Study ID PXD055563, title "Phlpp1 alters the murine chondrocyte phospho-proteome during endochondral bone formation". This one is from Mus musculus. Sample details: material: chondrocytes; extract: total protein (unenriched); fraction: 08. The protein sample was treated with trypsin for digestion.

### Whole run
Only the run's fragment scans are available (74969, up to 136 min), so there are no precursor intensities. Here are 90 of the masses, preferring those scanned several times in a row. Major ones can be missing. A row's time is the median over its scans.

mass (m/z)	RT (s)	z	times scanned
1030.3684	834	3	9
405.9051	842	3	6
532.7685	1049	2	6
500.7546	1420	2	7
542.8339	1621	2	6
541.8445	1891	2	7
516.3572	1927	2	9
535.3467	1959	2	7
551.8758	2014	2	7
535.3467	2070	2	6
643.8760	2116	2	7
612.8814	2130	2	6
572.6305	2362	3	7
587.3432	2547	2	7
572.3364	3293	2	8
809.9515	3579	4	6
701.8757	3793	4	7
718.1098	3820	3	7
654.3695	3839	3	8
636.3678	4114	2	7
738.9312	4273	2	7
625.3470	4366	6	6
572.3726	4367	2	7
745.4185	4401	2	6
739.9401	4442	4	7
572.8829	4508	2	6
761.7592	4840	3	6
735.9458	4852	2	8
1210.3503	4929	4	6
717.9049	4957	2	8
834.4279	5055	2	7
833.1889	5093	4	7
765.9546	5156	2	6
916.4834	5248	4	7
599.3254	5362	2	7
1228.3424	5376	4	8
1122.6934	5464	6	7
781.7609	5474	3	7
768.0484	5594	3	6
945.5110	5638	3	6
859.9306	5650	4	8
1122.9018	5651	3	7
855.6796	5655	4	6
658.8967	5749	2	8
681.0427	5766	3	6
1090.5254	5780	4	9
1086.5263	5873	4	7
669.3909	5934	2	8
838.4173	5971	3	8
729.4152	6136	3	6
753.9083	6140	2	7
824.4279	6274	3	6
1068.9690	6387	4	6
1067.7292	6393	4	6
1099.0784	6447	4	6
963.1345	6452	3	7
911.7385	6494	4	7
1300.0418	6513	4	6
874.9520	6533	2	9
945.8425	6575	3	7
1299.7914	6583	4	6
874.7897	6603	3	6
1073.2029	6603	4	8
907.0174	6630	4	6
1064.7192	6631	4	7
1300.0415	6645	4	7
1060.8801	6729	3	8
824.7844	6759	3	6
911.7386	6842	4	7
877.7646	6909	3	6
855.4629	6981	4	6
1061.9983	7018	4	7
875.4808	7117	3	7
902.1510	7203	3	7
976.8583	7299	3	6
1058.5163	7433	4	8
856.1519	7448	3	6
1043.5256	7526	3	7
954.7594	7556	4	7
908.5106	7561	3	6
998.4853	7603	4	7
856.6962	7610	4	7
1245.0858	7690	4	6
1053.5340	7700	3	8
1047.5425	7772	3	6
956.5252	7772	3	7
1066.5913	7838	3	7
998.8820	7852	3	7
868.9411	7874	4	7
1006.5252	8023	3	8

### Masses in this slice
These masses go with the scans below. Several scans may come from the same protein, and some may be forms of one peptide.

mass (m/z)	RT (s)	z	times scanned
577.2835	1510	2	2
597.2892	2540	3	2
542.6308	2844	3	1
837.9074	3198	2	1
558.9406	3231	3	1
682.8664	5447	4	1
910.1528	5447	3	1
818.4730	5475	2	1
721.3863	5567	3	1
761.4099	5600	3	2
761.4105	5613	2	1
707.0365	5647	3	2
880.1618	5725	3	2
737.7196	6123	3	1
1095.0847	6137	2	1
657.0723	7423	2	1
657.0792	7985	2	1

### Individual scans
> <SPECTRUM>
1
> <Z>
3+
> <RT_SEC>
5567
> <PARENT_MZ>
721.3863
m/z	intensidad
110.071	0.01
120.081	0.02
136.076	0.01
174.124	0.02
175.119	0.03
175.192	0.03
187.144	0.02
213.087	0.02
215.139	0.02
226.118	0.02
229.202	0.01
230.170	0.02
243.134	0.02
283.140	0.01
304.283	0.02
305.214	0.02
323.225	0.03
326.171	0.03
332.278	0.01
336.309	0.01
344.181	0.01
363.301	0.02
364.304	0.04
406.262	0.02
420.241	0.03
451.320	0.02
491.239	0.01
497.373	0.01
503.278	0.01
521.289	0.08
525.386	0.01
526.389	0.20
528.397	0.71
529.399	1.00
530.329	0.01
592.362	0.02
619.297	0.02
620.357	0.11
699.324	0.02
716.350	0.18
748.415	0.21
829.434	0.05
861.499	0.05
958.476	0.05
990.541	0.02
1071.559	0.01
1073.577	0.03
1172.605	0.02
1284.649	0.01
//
Ranking: {"(+304.21)-DTVQLETLELPQGC(+57.02)VR": "99%"}
From: Peptidyl-prolyl cis-trans isomerase FKBP10 (Fkbp10, Q61576)
Matched peaks:
- 175.119: y1
- 491.239: y4
- 619.297: y5
- 716.350: y6
- 829.434: y7
- 958.476: y8
- 1071.559: y9
- 1172.605: y10
- 420.241: b1
- 521.289: b2
- 620.357: b3
- 748.415: b4
- 861.499: b5
- 990.541: b6
- 699.324: y6-NH3
- 503.278: b2-H2O
- 1073.577: b7-H2O
- 592.362: a3
- 283.140: internal PQG
- 326.171: internal LET-H2O
- 344.181: internal LET
- 305.214: intact tag

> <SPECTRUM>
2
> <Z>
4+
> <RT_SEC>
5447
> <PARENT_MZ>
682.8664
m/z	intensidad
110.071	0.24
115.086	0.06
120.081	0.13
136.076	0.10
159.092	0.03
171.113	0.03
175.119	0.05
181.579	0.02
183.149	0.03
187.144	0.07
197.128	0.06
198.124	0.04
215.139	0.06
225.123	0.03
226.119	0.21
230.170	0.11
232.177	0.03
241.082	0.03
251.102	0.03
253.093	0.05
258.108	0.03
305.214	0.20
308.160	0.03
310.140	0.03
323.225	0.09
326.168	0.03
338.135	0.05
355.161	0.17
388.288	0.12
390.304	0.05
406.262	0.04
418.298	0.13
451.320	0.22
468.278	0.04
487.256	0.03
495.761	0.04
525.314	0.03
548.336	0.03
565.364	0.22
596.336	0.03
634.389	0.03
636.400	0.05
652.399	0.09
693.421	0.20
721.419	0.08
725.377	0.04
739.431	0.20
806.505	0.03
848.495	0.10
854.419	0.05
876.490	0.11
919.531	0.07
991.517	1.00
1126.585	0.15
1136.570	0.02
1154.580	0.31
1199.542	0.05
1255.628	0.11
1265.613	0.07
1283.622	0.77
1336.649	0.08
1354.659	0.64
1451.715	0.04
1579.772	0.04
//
Ranking: {"(+304.21)-LFSSHDYEAPQEITLGANK(+304.21)": "99%"}
From: Peptidyl-prolyl cis-trans isomerase FKBP10 (Fkbp10, Q61576)
Matched peaks:
- 451.320: y1
- 636.400: y3
- 693.421: y4
- 806.505: y5
- 418.298: b1
- 565.364: b2
- 652.399: b3
- 739.431: b4
- 876.490: b5
- 991.517: b6
- 1154.580: b7
- 1283.622: b8
- 1354.659: b9
- 1451.715: b10
- 1579.772: b11
- 548.336: y2-NH3
- 634.389: b3-H2O
- 721.419: b4-H2O
- 487.256: b6-H2O++
- 1136.570: b7-H2O
- 1265.613: b8-H2O
- 1336.649: b9-H2O
- 390.304: a1
- 848.495: a5
- 1126.585: a7
- 1255.628: a8
- 171.113: internal LG
- 187.144: internal IT-CO
- 197.128: internal IT-H2O
- 198.124: internal PQ-CO
- 215.139: internal IT
- 226.119: internal PQ
- 253.093: internal HD
- 258.108: internal QE
- 355.161: internal PQE
- 110.071: imm(H)
- 120.081: imm(F)
- 136.076: imm(Y)
- 305.214: intact tag

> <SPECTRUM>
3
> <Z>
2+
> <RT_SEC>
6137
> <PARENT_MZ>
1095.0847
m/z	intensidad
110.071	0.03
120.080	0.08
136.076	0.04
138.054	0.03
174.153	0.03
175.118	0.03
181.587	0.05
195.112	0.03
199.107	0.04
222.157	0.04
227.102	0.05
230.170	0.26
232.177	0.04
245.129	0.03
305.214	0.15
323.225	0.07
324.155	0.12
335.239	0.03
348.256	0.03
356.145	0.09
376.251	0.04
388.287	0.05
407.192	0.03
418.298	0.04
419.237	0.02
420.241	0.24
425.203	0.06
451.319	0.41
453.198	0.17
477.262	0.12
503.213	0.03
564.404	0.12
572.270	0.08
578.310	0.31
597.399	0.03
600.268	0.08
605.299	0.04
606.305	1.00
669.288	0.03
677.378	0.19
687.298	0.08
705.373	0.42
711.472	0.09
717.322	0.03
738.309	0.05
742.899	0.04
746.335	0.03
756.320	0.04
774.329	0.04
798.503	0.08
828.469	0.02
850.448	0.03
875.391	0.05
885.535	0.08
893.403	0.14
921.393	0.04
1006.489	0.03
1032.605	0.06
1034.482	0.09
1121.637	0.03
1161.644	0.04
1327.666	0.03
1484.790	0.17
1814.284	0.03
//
Ranking: {"(+304.21)-DGEVPPEEFSSFIK(+304.21)": "99%"}
From: Peptidyl-prolyl cis-trans isomerase FKBP10 (Fkbp10, Q61576)
Matched peaks:
- 451.319: y1
- 564.404: y2
- 711.472: y3
- 798.503: y4
- 885.535: y5
- 1032.605: y6
- 1161.644: y7
- 1484.790: y10
- 742.899: y10++
- 420.241: b1
- 477.262: b2
- 606.305: b3
- 705.373: b4
- 578.310: a3
- 677.378: a4
- 195.112: internal PP
- 199.107: internal PE-CO
- 227.102: internal PE
- 324.155: internal PPE
- 356.145: internal PEE
- 453.198: internal PPEE
- 503.213: internal PEEF
- 600.268: internal PPEEF
- 687.298: internal PPEEFS
- 120.080: imm(F)
- 305.214: intact tag

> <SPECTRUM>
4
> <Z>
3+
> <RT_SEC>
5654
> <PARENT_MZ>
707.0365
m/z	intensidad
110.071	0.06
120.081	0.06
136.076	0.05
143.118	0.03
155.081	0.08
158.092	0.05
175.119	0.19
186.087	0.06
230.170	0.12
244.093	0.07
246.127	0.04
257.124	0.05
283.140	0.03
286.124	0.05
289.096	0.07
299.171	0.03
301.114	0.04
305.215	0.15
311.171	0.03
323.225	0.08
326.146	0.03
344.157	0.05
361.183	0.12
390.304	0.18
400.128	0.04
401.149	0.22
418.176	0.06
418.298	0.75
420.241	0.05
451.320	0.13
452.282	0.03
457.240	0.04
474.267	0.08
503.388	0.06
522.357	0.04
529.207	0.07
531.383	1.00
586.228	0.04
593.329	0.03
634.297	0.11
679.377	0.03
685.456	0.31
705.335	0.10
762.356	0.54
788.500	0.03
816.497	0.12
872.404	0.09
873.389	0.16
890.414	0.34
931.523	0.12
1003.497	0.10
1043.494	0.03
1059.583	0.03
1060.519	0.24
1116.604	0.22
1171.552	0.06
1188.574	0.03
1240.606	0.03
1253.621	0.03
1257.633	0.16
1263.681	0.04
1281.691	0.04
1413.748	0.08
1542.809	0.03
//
Ranking: {"(+304.21)-IIPGMDQGLQGAC(+57.02)IGER": "99%"}
From: Peptidyl-prolyl cis-trans isomerase FKBP10 (Fkbp10, Q61576)
Matched peaks:
- 175.119: y1
- 361.183: y3
- 474.267: y4
- 634.297: y5
- 705.335: y6
- 762.356: y7
- 890.414: y8
- 1003.497: y9
- 1060.519: y10
- 1188.574: y11
- 418.298: b1
- 531.383: b2
- 685.456: b4
- 816.497: b5
- 931.523: b6
- 1059.583: b7
- 1116.604: b8
- 158.092: y1-NH3
- 344.157: y3-NH3
- 457.240: y4-NH3
- 872.404: y8-H2O
- 873.389: y8-NH3
- 1043.494: y10-NH3
- 1171.552: y11-NH3
- 390.304: a1
- 503.388: a2
- 788.500: a5
- 155.081: internal PG
- 186.087: internal QG
- 244.093: internal DQ
- 257.124: internal QGA
- 286.124: internal PGM
- 289.096: internal GAC(+57.02)
- 299.171: internal QGL
- 301.114: internal DQG
- 401.149: internal PGMD
- 529.207: internal PGMDQ
- 586.228: internal PGMDQG
- 305.215: intact tag

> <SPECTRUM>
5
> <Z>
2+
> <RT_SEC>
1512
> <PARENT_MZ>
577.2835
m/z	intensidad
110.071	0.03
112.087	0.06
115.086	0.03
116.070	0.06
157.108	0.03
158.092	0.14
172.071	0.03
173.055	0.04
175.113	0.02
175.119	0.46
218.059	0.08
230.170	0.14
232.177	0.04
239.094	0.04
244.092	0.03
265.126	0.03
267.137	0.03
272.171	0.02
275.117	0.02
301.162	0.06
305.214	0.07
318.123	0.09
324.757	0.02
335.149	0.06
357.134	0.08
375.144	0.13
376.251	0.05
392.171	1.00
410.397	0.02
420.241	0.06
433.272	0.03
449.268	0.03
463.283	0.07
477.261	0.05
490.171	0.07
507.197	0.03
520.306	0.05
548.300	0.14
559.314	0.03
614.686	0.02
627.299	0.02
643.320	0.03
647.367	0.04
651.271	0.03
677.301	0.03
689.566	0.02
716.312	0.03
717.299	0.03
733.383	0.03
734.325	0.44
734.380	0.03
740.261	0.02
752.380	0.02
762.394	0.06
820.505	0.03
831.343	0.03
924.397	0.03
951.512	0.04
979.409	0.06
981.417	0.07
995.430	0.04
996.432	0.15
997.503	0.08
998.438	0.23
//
Ranking: {"(+304.21)-DGAVDGC(+57.02)R": "99%"}
From: Structural maintenance of chromosomes flexible hinge domain-containing protein 1 (Smchd1, Q6P5D8)
Matched peaks:
- 175.119: y1
- 335.149: y2
- 392.171: y3
- 507.197: y4
- 677.301: y6
- 734.325: y7
- 420.241: b1
- 477.261: b2
- 548.300: b3
- 647.367: b4
- 762.394: b5
- 157.108: y1-H2O
- 158.092: y1-NH3
- 318.123: y2-NH3
- 375.144: y3-NH3
- 490.171: y4-NH3
- 716.312: y7-H2O
- 717.299: y7-NH3
- 449.268: a2
- 520.306: a3
- 173.055: internal DG
- 218.059: internal GC(+57.02)
- 112.087: imm(R-NH3)
- 305.214: intact tag

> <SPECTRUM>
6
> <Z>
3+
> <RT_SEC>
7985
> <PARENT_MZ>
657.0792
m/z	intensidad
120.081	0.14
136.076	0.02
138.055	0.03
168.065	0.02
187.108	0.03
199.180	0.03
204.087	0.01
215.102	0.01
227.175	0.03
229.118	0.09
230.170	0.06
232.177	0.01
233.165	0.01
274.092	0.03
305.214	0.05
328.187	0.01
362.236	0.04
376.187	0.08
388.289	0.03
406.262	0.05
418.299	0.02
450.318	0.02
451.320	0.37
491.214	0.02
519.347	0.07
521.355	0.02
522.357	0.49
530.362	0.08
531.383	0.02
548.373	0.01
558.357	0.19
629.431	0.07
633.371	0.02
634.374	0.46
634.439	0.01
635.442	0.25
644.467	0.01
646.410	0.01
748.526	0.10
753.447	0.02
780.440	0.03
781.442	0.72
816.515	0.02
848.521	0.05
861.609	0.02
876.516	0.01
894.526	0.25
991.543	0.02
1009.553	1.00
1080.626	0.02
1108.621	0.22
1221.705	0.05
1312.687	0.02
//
Ranking: {"(+304.21)-TLDFIDVLLLAK(+304.21)": "99%"}
From: Cytochrome P450, family 4, subfamily f, polypeptide 37 (Cyp4f37, Q3V1F1)
Matched peaks:
- 451.320: y1
- 522.357: y2
- 635.442: y3
- 748.526: y4
- 861.609: y5
- 406.262: b1
- 519.347: b2
- 634.374: b3
- 781.442: b4
- 894.526: b5
- 1009.553: b6
- 1108.621: b7
- 1221.705: b8
- 876.516: b5-H2O
- 991.543: b6-H2O
- 753.447: a4
- 1080.626: a7
- 187.108: internal DV-CO
- 199.180: internal LL-CO
- 215.102: internal DV
- 227.175: internal LL
- 229.118: internal LD
- 328.187: internal IDV
- 376.187: internal LDF
- 491.214: internal DFID
- 120.081: imm(F)
- 305.214: intact tag

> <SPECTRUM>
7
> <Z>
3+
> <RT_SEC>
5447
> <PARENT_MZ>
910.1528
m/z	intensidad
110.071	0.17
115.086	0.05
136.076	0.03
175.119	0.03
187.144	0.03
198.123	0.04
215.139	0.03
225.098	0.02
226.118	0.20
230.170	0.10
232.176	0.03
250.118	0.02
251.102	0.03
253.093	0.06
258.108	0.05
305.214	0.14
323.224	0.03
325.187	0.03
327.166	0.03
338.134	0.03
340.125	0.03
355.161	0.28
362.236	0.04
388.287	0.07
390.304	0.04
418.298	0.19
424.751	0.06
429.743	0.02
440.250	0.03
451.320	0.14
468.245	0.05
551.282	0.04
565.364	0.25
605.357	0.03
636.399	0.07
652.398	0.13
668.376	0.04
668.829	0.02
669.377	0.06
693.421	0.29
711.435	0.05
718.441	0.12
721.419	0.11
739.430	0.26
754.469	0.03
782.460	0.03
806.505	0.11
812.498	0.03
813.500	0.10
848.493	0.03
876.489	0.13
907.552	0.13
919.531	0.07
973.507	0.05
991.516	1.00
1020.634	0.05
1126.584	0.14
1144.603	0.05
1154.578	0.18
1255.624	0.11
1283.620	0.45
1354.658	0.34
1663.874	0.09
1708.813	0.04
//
The same neutral mass as scan 2, at another charge and at about the same time. Recurring here: scan 2's b6, b7, b8, b9, y1, y3, y4 and y5.
Ranking: {"(+304.21)-LFSSHDYEAPQEITLGANK(+304.21)": "99%"}
From: Peptidyl-prolyl cis-trans isomerase FKBP10 (Fkbp10, Q61576)
Matched peaks:
- 451.320: y1
- 636.399: y3
- 693.421: y4
- 806.505: y5
- 907.552: y6
- 1020.634: y7
- 418.298: b1
- 565.364: b2
- 652.398: b3
- 739.430: b4
- 876.489: b5
- 991.516: b6
- 1154.578: b7
- 1283.620: b8
- 1354.658: b9
- 1708.813: b12
- 721.419: b4-H2O
- 429.743: b5-H2O++
- 973.507: b6-H2O
- 668.829: b9-H2O++
- 390.304: a1
- 711.435: a4
- 848.493: a5
- 1126.584: a7
- 1255.624: a8
- 187.144: internal IT-CO
- 198.123: internal PQ-CO
- 215.139: internal IT
- 225.098: internal SH
- 226.118: internal PQ
- 253.093: internal HD
- 258.108: internal QE
- 340.125: internal SHD
- 355.161: internal PQE
- 468.245: internal PQEI
- 110.071: imm(H)
- 136.076: imm(Y)
- 305.214: intact tag

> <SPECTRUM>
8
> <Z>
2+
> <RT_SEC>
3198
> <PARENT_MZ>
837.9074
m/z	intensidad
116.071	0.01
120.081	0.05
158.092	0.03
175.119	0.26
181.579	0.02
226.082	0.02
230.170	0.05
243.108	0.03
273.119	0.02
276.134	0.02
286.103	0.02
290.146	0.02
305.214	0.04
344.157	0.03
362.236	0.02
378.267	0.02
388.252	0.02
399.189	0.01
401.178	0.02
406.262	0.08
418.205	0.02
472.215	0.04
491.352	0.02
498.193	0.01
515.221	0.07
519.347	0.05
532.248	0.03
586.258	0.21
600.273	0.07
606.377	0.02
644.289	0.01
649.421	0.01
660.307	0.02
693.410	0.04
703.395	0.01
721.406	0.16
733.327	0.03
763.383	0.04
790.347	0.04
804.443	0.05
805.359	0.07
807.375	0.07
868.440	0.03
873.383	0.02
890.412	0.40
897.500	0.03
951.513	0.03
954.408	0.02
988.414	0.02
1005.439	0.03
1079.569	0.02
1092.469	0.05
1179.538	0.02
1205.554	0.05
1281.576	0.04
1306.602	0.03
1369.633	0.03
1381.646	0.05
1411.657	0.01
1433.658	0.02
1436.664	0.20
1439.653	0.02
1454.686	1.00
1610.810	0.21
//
Ranking: {"(+304.21)-TISDM(+15.99)FQNQDR": "99%"}
From: Peptidyl-prolyl cis-trans isomerase FKBP10 (Fkbp10, Q61576)
Matched peaks:
- 175.119: y1
- 290.146: y2
- 418.205: y3
- 532.248: y4
- 660.307: y5
- 807.375: y6
- 954.408: y7
- 406.262: b1
- 519.347: b2
- 606.377: b3
- 721.406: b4
- 868.440: b5
- 158.092: y1-NH3
- 273.119: y2-NH3
- 401.178: y3-NH3
- 515.221: y4-NH3
- 790.347: y6-NH3
- 890.412: y7-CH4SO
- 1005.439: y8-CH4SO
- 1092.469: y9-CH4SO
- 1205.554: y10-CH4SO
- 703.395: b4-H2O
- 804.443: b5-CH4SO
- 951.513: b6-CH4SO
- 1079.569: b7-CH4SO
- 378.267: a1
- 491.352: a2
- 693.410: a4
- 120.081: imm(F)
- 305.214: intact tag

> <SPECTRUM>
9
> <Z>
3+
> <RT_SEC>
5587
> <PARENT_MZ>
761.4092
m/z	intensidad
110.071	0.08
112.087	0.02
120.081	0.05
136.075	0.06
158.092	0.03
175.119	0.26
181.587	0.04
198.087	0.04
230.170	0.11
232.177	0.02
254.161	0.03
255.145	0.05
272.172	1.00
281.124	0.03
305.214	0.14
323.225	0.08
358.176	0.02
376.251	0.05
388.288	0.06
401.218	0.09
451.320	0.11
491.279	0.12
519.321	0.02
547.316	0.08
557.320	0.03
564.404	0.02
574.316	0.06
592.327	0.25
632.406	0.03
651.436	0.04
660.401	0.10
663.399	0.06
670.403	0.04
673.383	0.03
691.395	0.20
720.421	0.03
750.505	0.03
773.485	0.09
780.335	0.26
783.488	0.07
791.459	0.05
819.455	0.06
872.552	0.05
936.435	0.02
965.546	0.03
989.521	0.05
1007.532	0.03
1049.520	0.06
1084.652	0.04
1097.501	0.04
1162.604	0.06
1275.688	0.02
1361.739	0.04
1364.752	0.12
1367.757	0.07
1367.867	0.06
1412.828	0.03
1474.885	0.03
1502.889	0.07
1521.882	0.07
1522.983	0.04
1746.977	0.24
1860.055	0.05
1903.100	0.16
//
Ranking: {"(+304.21)-ADTVQSTILLRPPYC(+47.98)PR": "85%", "something unlisted": "15%"}
From: Peptidyl-prolyl cis-trans isomerase FKBP10 (Fkbp10, Q61576)
Matched peaks:
- 175.119: y1
- 272.172: y2
- 780.335: y6
- 936.435: y7
- 1049.520: y8
- 1162.604: y9
- 1275.688: y10
- 376.251: b1
- 491.279: b2
- 592.327: b3
- 691.395: b4
- 819.455: b5
- 1007.532: b7
- 1502.889: b11
- 1860.055: b14
- 158.092: y1-NH3
- 254.161: y2-H2O
- 255.145: y2-NH3
- 574.316: b3-H2O
- 673.383: b4-H2O
- 989.521: b7-H2O
- 663.399: a4
- 791.459: a5
- 1474.885: a11
- 358.176: internal PPY
- 112.087: imm(R-NH3)
- 136.075: imm(Y)
- 305.214: intact tag

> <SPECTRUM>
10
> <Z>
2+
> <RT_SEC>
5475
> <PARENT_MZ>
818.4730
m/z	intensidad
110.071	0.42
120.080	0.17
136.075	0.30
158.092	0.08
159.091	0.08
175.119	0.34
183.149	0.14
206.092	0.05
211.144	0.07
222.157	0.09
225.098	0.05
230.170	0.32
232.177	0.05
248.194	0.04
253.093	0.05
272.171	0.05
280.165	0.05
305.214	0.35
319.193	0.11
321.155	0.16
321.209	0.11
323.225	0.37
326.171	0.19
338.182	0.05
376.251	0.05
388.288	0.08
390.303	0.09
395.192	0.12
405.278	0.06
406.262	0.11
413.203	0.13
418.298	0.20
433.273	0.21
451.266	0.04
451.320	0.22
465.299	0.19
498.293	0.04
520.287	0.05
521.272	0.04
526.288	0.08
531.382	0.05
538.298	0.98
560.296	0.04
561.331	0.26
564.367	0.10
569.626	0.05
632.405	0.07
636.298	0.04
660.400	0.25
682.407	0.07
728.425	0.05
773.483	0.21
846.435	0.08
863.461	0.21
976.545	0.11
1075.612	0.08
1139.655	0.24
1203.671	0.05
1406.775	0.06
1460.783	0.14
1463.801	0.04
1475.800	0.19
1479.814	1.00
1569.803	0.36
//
Ranking: {"(+304.21)-QQVLPLDSIYR": "99%"}
From: Structural maintenance of chromosomes flexible hinge domain-containing protein 1 (Smchd1, Q6P5D8)
Matched peaks:
- 175.119: y1
- 338.182: y2
- 451.266: y3
- 538.298: y4
- 863.461: y7
- 976.545: y8
- 1075.612: y9
- 1203.671: y10
- 433.273: b1
- 561.331: b2
- 660.400: b3
- 773.483: b4
- 158.092: y1-NH3
- 321.155: y2-NH3
- 520.287: y4-H2O
- 521.272: y4-NH3
- 636.298: y5-NH3
- 846.435: y7-NH3
- 405.278: a1
- 632.405: a3
- 326.171: internal PLD
- 413.203: internal PLDS
- 526.288: internal PLDSI
- 136.075: imm(Y)
- 305.214: intact tag

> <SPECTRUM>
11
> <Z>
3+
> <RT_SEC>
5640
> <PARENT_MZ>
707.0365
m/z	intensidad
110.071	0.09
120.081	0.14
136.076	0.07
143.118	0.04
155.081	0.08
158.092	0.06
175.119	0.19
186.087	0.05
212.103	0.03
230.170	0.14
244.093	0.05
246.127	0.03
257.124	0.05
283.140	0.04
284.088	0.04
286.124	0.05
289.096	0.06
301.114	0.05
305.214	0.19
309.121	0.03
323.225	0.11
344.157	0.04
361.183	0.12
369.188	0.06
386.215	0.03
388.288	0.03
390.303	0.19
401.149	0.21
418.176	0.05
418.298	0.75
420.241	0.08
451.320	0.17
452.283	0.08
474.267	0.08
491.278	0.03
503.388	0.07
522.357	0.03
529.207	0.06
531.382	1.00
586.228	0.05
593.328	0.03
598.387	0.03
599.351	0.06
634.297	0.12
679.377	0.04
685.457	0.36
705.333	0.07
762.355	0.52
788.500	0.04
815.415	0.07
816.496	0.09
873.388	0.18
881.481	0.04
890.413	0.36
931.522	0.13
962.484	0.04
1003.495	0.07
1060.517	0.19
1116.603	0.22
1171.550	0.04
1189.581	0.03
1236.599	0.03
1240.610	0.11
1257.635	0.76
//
Same precursor as scan 4 and at about the same time. The peaks in common include that scan's y3, y4, y5, y6, y7, y8, y9 and y10.
Ranking: {"(+304.21)-IIPGMDQGLQGAC(+57.02)IGER": "99%"}
From: Peptidyl-prolyl cis-trans isomerase FKBP10 (Fkbp10, Q61576)
Matched peaks:
- 175.119: y1
- 361.183: y3
- 474.267: y4
- 634.297: y5
- 705.333: y6
- 762.355: y7
- 890.413: y8
- 1003.495: y9
- 1060.517: y10
- 418.298: b1
- 531.382: b2
- 685.457: b4
- 816.496: b5
- 931.522: b6
- 1116.603: b8
- 158.092: y1-NH3
- 344.157: y3-NH3
- 873.388: y8-NH3
- 1171.550: y11-NH3
- 390.303: a1
- 503.388: a2
- 788.500: a5
- 155.081: internal PG
- 186.087: internal QG
- 244.093: internal DQ
- 257.124: internal QGA
- 286.124: internal PGM
- 289.096: internal GAC(+57.02)
- 301.114: internal DQG
- 401.149: internal PGMD
- 529.207: internal PGMDQ
- 586.228: internal PGMDQG
- 305.214: intact tag

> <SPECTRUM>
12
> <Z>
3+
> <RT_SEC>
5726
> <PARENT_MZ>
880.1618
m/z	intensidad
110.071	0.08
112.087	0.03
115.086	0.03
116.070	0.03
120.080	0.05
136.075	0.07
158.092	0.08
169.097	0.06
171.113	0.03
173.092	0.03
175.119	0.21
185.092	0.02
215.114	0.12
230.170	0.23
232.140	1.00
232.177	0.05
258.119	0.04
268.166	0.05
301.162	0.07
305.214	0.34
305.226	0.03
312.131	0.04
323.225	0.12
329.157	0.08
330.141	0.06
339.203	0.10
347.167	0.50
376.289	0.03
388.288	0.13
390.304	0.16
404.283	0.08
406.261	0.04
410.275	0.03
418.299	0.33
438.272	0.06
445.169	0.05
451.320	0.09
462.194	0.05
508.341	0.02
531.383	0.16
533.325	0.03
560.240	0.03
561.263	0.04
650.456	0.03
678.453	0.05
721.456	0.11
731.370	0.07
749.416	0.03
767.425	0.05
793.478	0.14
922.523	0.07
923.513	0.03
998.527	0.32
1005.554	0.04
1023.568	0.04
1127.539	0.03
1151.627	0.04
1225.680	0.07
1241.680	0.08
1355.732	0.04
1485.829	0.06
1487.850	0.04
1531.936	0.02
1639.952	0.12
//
Ranking: {"(+304.21)-LLFDETQGK(+304.21)PAVAVVDN(+0.98)GR": "99%"}
From: Structural maintenance of chromosomes flexible hinge domain-containing protein 1 (Smchd1, Q6P5D8)
Matched peaks:
- 175.119: y1
- 232.140: y2
- 347.167: y3
- 462.194: y4
- 561.263: y5
- 731.370: y7
- 998.527: y10
- 1487.850: y12
- 418.299: b1
- 531.383: b2
- 678.453: b3
- 793.478: b4
- 922.523: b5
- 1023.568: b6
- 1151.627: b7
- 158.092: y1-NH3
- 215.114: y2-NH3
- 329.157: y3-H2O
- 330.141: y3-NH3
- 445.169: y4-NH3
- 1005.554: b6-H2O
- 390.304: a1
- 650.456: a3
- 169.097: internal PA
- 171.113: internal AV
- 268.166: internal PAV
- 339.203: internal PAVA
- 438.272: internal PAVAV
- 112.087: imm(R-NH3)
- 120.080: imm(F)
- 305.214: intact tag

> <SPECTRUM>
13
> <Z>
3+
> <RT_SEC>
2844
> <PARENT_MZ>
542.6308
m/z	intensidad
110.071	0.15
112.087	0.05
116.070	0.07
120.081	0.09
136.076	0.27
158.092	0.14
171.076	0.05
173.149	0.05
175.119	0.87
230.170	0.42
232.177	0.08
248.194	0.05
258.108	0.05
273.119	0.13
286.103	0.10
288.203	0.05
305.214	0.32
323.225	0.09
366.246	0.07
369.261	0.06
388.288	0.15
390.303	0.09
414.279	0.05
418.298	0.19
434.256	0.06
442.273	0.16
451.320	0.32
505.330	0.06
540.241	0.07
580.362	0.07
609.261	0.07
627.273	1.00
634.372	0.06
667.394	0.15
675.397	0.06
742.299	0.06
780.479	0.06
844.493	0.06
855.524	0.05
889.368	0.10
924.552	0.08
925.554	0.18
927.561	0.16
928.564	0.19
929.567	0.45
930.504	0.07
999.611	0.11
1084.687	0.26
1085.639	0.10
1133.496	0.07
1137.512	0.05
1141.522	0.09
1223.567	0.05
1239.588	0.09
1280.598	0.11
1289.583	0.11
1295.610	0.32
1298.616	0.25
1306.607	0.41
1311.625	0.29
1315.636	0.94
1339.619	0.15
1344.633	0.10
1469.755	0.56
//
Ranking: {"(+304.21)-K(+304.21)FDSSYDR": "99%"}
From: Peptidyl-prolyl cis-trans isomerase FKBP10 (Fkbp10, Q61576) (or a close relative)
Matched peaks:
- 175.119: y1
- 540.241: y4
- 627.273: y5
- 742.299: y6
- 889.368: y7
- 369.261: b1++
- 999.611: b3
- 158.092: y1-NH3
- 273.119: y2-NH3
- 609.261: y5-H2O
- 112.087: imm(R-NH3)
- 120.081: imm(F)
- 136.076: imm(Y)
- 305.214: intact tag

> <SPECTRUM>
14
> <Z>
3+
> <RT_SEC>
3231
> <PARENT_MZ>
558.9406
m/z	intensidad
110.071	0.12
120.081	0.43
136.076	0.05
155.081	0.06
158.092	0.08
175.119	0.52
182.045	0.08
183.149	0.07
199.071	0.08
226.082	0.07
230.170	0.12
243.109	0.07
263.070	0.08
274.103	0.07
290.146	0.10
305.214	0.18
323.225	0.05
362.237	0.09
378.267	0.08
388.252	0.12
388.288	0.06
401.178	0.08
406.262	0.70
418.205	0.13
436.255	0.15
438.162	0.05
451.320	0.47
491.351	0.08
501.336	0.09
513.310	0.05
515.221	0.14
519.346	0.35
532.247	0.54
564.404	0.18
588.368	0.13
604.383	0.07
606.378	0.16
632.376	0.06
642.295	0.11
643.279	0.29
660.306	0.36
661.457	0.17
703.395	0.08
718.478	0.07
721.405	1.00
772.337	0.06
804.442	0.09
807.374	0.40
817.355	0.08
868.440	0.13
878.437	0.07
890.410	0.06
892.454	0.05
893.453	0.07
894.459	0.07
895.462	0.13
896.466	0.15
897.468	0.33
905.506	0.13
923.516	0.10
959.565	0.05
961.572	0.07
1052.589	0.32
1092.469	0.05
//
Same neutral mass as scan 8, in a different charge state. Recurring here: that scan's b4, b5, y1, y2, y3, y4, y5 and y6.
Ranking: {"(+304.21)-TISDM(+15.99)FQNQDR": "99%"}
From: Peptidyl-prolyl cis-trans isomerase FKBP10 (Fkbp10, Q61576)
Matched peaks:
- 175.119: y1
- 290.146: y2
- 418.205: y3
- 532.247: y4
- 660.306: y5
- 807.374: y6
- 406.262: b1
- 519.346: b2
- 606.378: b3
- 721.405: b4
- 868.440: b5
- 158.092: y1-NH3
- 401.178: y3-NH3
- 515.221: y4-NH3
- 642.295: y5-H2O
- 643.279: y5-NH3
- 890.410: y7-CH4SO
- 1092.469: y9-CH4SO
- 501.336: b2-H2O
- 588.368: b3-H2O
- 703.395: b4-H2O
- 804.442: b5-CH4SO
- 378.267: a1
- 491.351: a2
- 243.109: internal QN
- 263.070: internal DM(+15.99)
- 120.081: imm(F)
- 305.214: intact tag

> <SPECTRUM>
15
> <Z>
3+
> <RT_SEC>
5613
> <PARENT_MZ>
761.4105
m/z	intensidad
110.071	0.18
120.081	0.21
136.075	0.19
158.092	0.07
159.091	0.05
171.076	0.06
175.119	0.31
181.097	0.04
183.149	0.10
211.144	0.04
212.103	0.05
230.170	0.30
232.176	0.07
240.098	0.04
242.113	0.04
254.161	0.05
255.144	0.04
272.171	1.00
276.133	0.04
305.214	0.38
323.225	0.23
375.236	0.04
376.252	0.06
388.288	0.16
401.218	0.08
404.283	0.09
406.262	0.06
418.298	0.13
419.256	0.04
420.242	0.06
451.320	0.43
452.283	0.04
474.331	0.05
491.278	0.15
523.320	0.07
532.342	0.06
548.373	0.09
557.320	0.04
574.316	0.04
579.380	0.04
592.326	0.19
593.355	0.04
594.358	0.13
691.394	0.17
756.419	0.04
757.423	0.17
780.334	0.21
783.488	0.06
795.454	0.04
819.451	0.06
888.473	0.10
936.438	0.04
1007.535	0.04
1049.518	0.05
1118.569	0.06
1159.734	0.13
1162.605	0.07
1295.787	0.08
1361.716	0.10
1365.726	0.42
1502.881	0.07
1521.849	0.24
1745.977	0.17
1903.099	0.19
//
The same precursor as scan 9 and at about the same time. Recurring here: that scan's b7, b11, y1, y2, y6, y7, y8 and y9.
Ranking: {"(+304.21)-ADTVQSTILLRPPYC(+47.98)PR": "85%", "something unlisted": "15%"}
From: Peptidyl-prolyl cis-trans isomerase FKBP10 (Fkbp10, Q61576)
Matched peaks:
- 175.119: y1
- 272.171: y2
- 780.334: y6
- 936.438: y7
- 1049.518: y8
- 1162.605: y9
- 376.252: b1
- 491.278: b2
- 592.326: b3
- 691.394: b4
- 819.451: b5
- 1007.535: b7
- 1502.881: b11
- 158.092: y1-NH3
- 254.161: y2-H2O
- 255.144: y2-NH3
- 574.316: b3-H2O
- 888.473: b6-H2O
- 136.075: imm(Y)
- 305.214: intact tag

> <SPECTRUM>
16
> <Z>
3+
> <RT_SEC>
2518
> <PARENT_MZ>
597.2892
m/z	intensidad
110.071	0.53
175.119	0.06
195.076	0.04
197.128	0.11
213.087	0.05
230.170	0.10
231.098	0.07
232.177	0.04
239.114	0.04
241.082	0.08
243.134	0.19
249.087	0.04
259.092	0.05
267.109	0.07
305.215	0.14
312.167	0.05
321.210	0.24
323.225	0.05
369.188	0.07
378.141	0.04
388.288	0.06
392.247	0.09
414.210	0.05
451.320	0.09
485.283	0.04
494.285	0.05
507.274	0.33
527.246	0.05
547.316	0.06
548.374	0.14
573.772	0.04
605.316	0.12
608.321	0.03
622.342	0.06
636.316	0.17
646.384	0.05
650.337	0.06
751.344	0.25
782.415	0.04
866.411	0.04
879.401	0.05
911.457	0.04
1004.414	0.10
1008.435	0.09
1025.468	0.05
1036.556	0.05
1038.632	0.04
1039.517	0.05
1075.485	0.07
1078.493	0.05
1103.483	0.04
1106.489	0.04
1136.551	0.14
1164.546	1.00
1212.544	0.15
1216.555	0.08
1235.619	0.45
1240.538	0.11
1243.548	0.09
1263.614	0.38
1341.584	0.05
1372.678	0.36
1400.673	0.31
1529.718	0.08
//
Ranking: {"(+304.21)-SDEDQERVHEEL": "99%"}
From: Peptidyl-prolyl cis-trans isomerase FKBP10 (Fkbp10, Q61576)
Matched peaks:
- 527.246: y4
- 782.415: y6
- 911.457: y7
- 1039.517: y8
- 392.247: b1
- 507.274: b2
- 636.316: b3
- 751.344: b4
- 879.401: b5
- 1164.546: b7
- 1263.614: b8
- 1400.673: b9
- 1529.718: b10
- 243.134: y2-H2O
- 573.772: b7-H2O++
- 608.321: a3
- 1136.551: a7
- 1235.619: a8
- 1372.678: a9
- 231.098: internal EE-CO
- 239.114: internal HE-CO
- 241.082: internal EE-H2O
- 259.092: internal EE
- 267.109: internal HE
- 414.210: internal QER
- 110.071: imm(H)
- 305.215: intact tag

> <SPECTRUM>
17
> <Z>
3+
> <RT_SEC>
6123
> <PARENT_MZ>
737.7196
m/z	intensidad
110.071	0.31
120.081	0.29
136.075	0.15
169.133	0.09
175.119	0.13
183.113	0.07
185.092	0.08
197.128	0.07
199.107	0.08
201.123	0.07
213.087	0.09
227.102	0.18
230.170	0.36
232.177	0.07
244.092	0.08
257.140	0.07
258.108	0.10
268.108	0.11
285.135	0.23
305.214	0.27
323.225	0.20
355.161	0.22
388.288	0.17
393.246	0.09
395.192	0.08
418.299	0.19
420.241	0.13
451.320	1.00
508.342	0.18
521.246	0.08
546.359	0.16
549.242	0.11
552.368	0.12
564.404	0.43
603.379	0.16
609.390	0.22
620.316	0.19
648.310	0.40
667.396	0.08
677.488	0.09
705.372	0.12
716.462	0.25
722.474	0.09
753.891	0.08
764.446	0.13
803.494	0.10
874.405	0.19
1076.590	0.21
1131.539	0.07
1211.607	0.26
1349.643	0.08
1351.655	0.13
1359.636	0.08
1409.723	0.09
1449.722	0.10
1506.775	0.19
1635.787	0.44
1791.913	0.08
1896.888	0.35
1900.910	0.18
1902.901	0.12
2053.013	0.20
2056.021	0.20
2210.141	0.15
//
Ranking: {"(+304.21)-DGEVPPEEFSSFIK(+304.21) with a sodium ion in place of a proton (+21.982 Da); the site is not settled": "40%", "something unlisted": "60%"}
From: Peptidyl-prolyl cis-trans isomerase FKBP10 (Fkbp10, Q61576), if the peptide is right
Matched peaks:
- 451.320: y1
- 564.404: y2
- 1409.723: y9
- 1506.775: y10
- 753.891: y10++
- 1791.913: y13
- 420.241: b1
- 705.372: b4
- 120.081: imm(F)
- 305.214: intact tag

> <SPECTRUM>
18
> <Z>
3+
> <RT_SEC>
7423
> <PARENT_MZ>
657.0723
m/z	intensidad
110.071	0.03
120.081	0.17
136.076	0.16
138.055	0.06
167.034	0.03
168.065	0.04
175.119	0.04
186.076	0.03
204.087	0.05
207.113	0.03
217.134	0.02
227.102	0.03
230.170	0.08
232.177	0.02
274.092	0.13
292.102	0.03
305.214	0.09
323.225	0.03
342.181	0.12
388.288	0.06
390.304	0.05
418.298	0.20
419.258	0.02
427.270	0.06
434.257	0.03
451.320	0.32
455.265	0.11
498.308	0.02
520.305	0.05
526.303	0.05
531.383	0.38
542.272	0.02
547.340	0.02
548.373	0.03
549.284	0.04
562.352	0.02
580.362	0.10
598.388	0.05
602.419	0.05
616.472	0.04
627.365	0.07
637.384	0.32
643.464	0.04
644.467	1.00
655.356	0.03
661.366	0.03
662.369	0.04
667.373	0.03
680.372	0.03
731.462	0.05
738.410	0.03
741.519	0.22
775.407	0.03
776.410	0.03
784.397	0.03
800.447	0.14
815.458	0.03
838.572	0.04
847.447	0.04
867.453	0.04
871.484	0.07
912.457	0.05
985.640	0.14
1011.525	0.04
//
Ranking: {"(+304.21)-IIIPPFLAYGEK(+304.21)": "99%"}
From: Peptidyl-prolyl cis-trans isomerase FKBP10 (Fkbp10, Q61576)
Matched peaks:
- 451.320: y1
- 580.362: y2
- 637.384: y3
- 800.447: y4
- 871.484: y5
- 418.298: b1
- 531.383: b2
- 644.467: b3
- 741.519: b4
- 838.572: b5
- 985.640: b6
- 562.352: y2-H2O
- 390.304: a1
- 616.472: a3
- 342.181: internal PPF
- 455.265: internal IPPF
- 526.303: internal PPFLA
- 120.081: imm(F)
- 136.076: imm(Y)
- 305.214: intact tag
Probable co-eluting peptide: (+304.21)-DEINALVQELGFYR, charge 3, m/z 657.69; its peaks: y1 175.119, y4 542.272, b2 549.284, y5 655.356, b3 662.369, b4 776.410, y6 784.397, b5 847.447, y7 912.457, y8 1011.525

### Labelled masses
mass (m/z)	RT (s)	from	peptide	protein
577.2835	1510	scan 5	(+304.21)-DGAVDGC(+57.02)R	Smchd1
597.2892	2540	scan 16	(+304.21)-SDEDQERVHEEL	Fkbp10
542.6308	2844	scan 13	(+304.21)-K(+304.21)FDSSYDR	Fkbp10 (or a close relative)
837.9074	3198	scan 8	(+304.21)-TISDM(+15.99)FQNQDR	Fkbp10
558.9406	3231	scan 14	(+304.21)-TISDM(+15.99)FQNQDR	Fkbp10
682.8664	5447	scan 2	(+304.21)-LFSSHDYEAPQEITLGANK(+304.21)	Fkbp10
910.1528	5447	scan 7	(+304.21)-LFSSHDYEAPQEITLGANK(+304.21)	Fkbp10
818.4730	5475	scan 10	(+304.21)-QQVLPLDSIYR	Smchd1
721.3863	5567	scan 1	(+304.21)-DTVQLETLELPQGC(+57.02)VR	Fkbp10
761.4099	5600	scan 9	(+304.21)-ADTVQSTILLRPPYC(+47.98)PR	Fkbp10
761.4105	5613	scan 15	(+304.21)-ADTVQSTILLRPPYC(+47.98)PR	Fkbp10
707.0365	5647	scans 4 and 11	(+304.21)-IIPGMDQGLQGAC(+57.02)IGER	Fkbp10
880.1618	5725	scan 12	(+304.21)-LLFDETQGK(+304.21)PAVAVVDN(+0.98)GR	Smchd1
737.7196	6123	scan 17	(+304.21)-DGEVPPEEFSSFIK(+304.21) with a sodium ion in place of a proton (+21.982 Da) (unlocalised) (only a guess)	Fkbp10, if the peptide is right
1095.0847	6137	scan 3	(+304.21)-DGEVPPEEFSSFIK(+304.21)	Fkbp10
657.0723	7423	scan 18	(+304.21)-IIIPPFLAYGEK(+304.21)	Fkbp10
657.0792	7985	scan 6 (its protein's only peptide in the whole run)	(+304.21)-TLDFIDVLLLAK(+304.21)	Cyp4f37 (rests on one peptide)

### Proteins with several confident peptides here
- Scans 1, 2, 3, 4, 7, 8, 9, 11, 13, 14, 15, 16 and 18: 9 peptides of Peptidyl-prolyl cis-trans isomerase FKBP10 (Fkbp10, Q61576). These scans cover residues 77-84, 152-168, 228-239, 265-280, 321-337, 415-433, 513-526, 545-555 and 570-581 of its 581 residues. 1 of the peptides could also come from a close relative. Scan 17 may belong here too.
- Scans 5, 10 and 12: 3 peptides of Structural maintenance of chromosomes flexible hinge domain-containing protein 1 (Smchd1, Q6P5D8). These scans cover residues 19-26, 169-187 and 1772-1782 of its 2007 residues.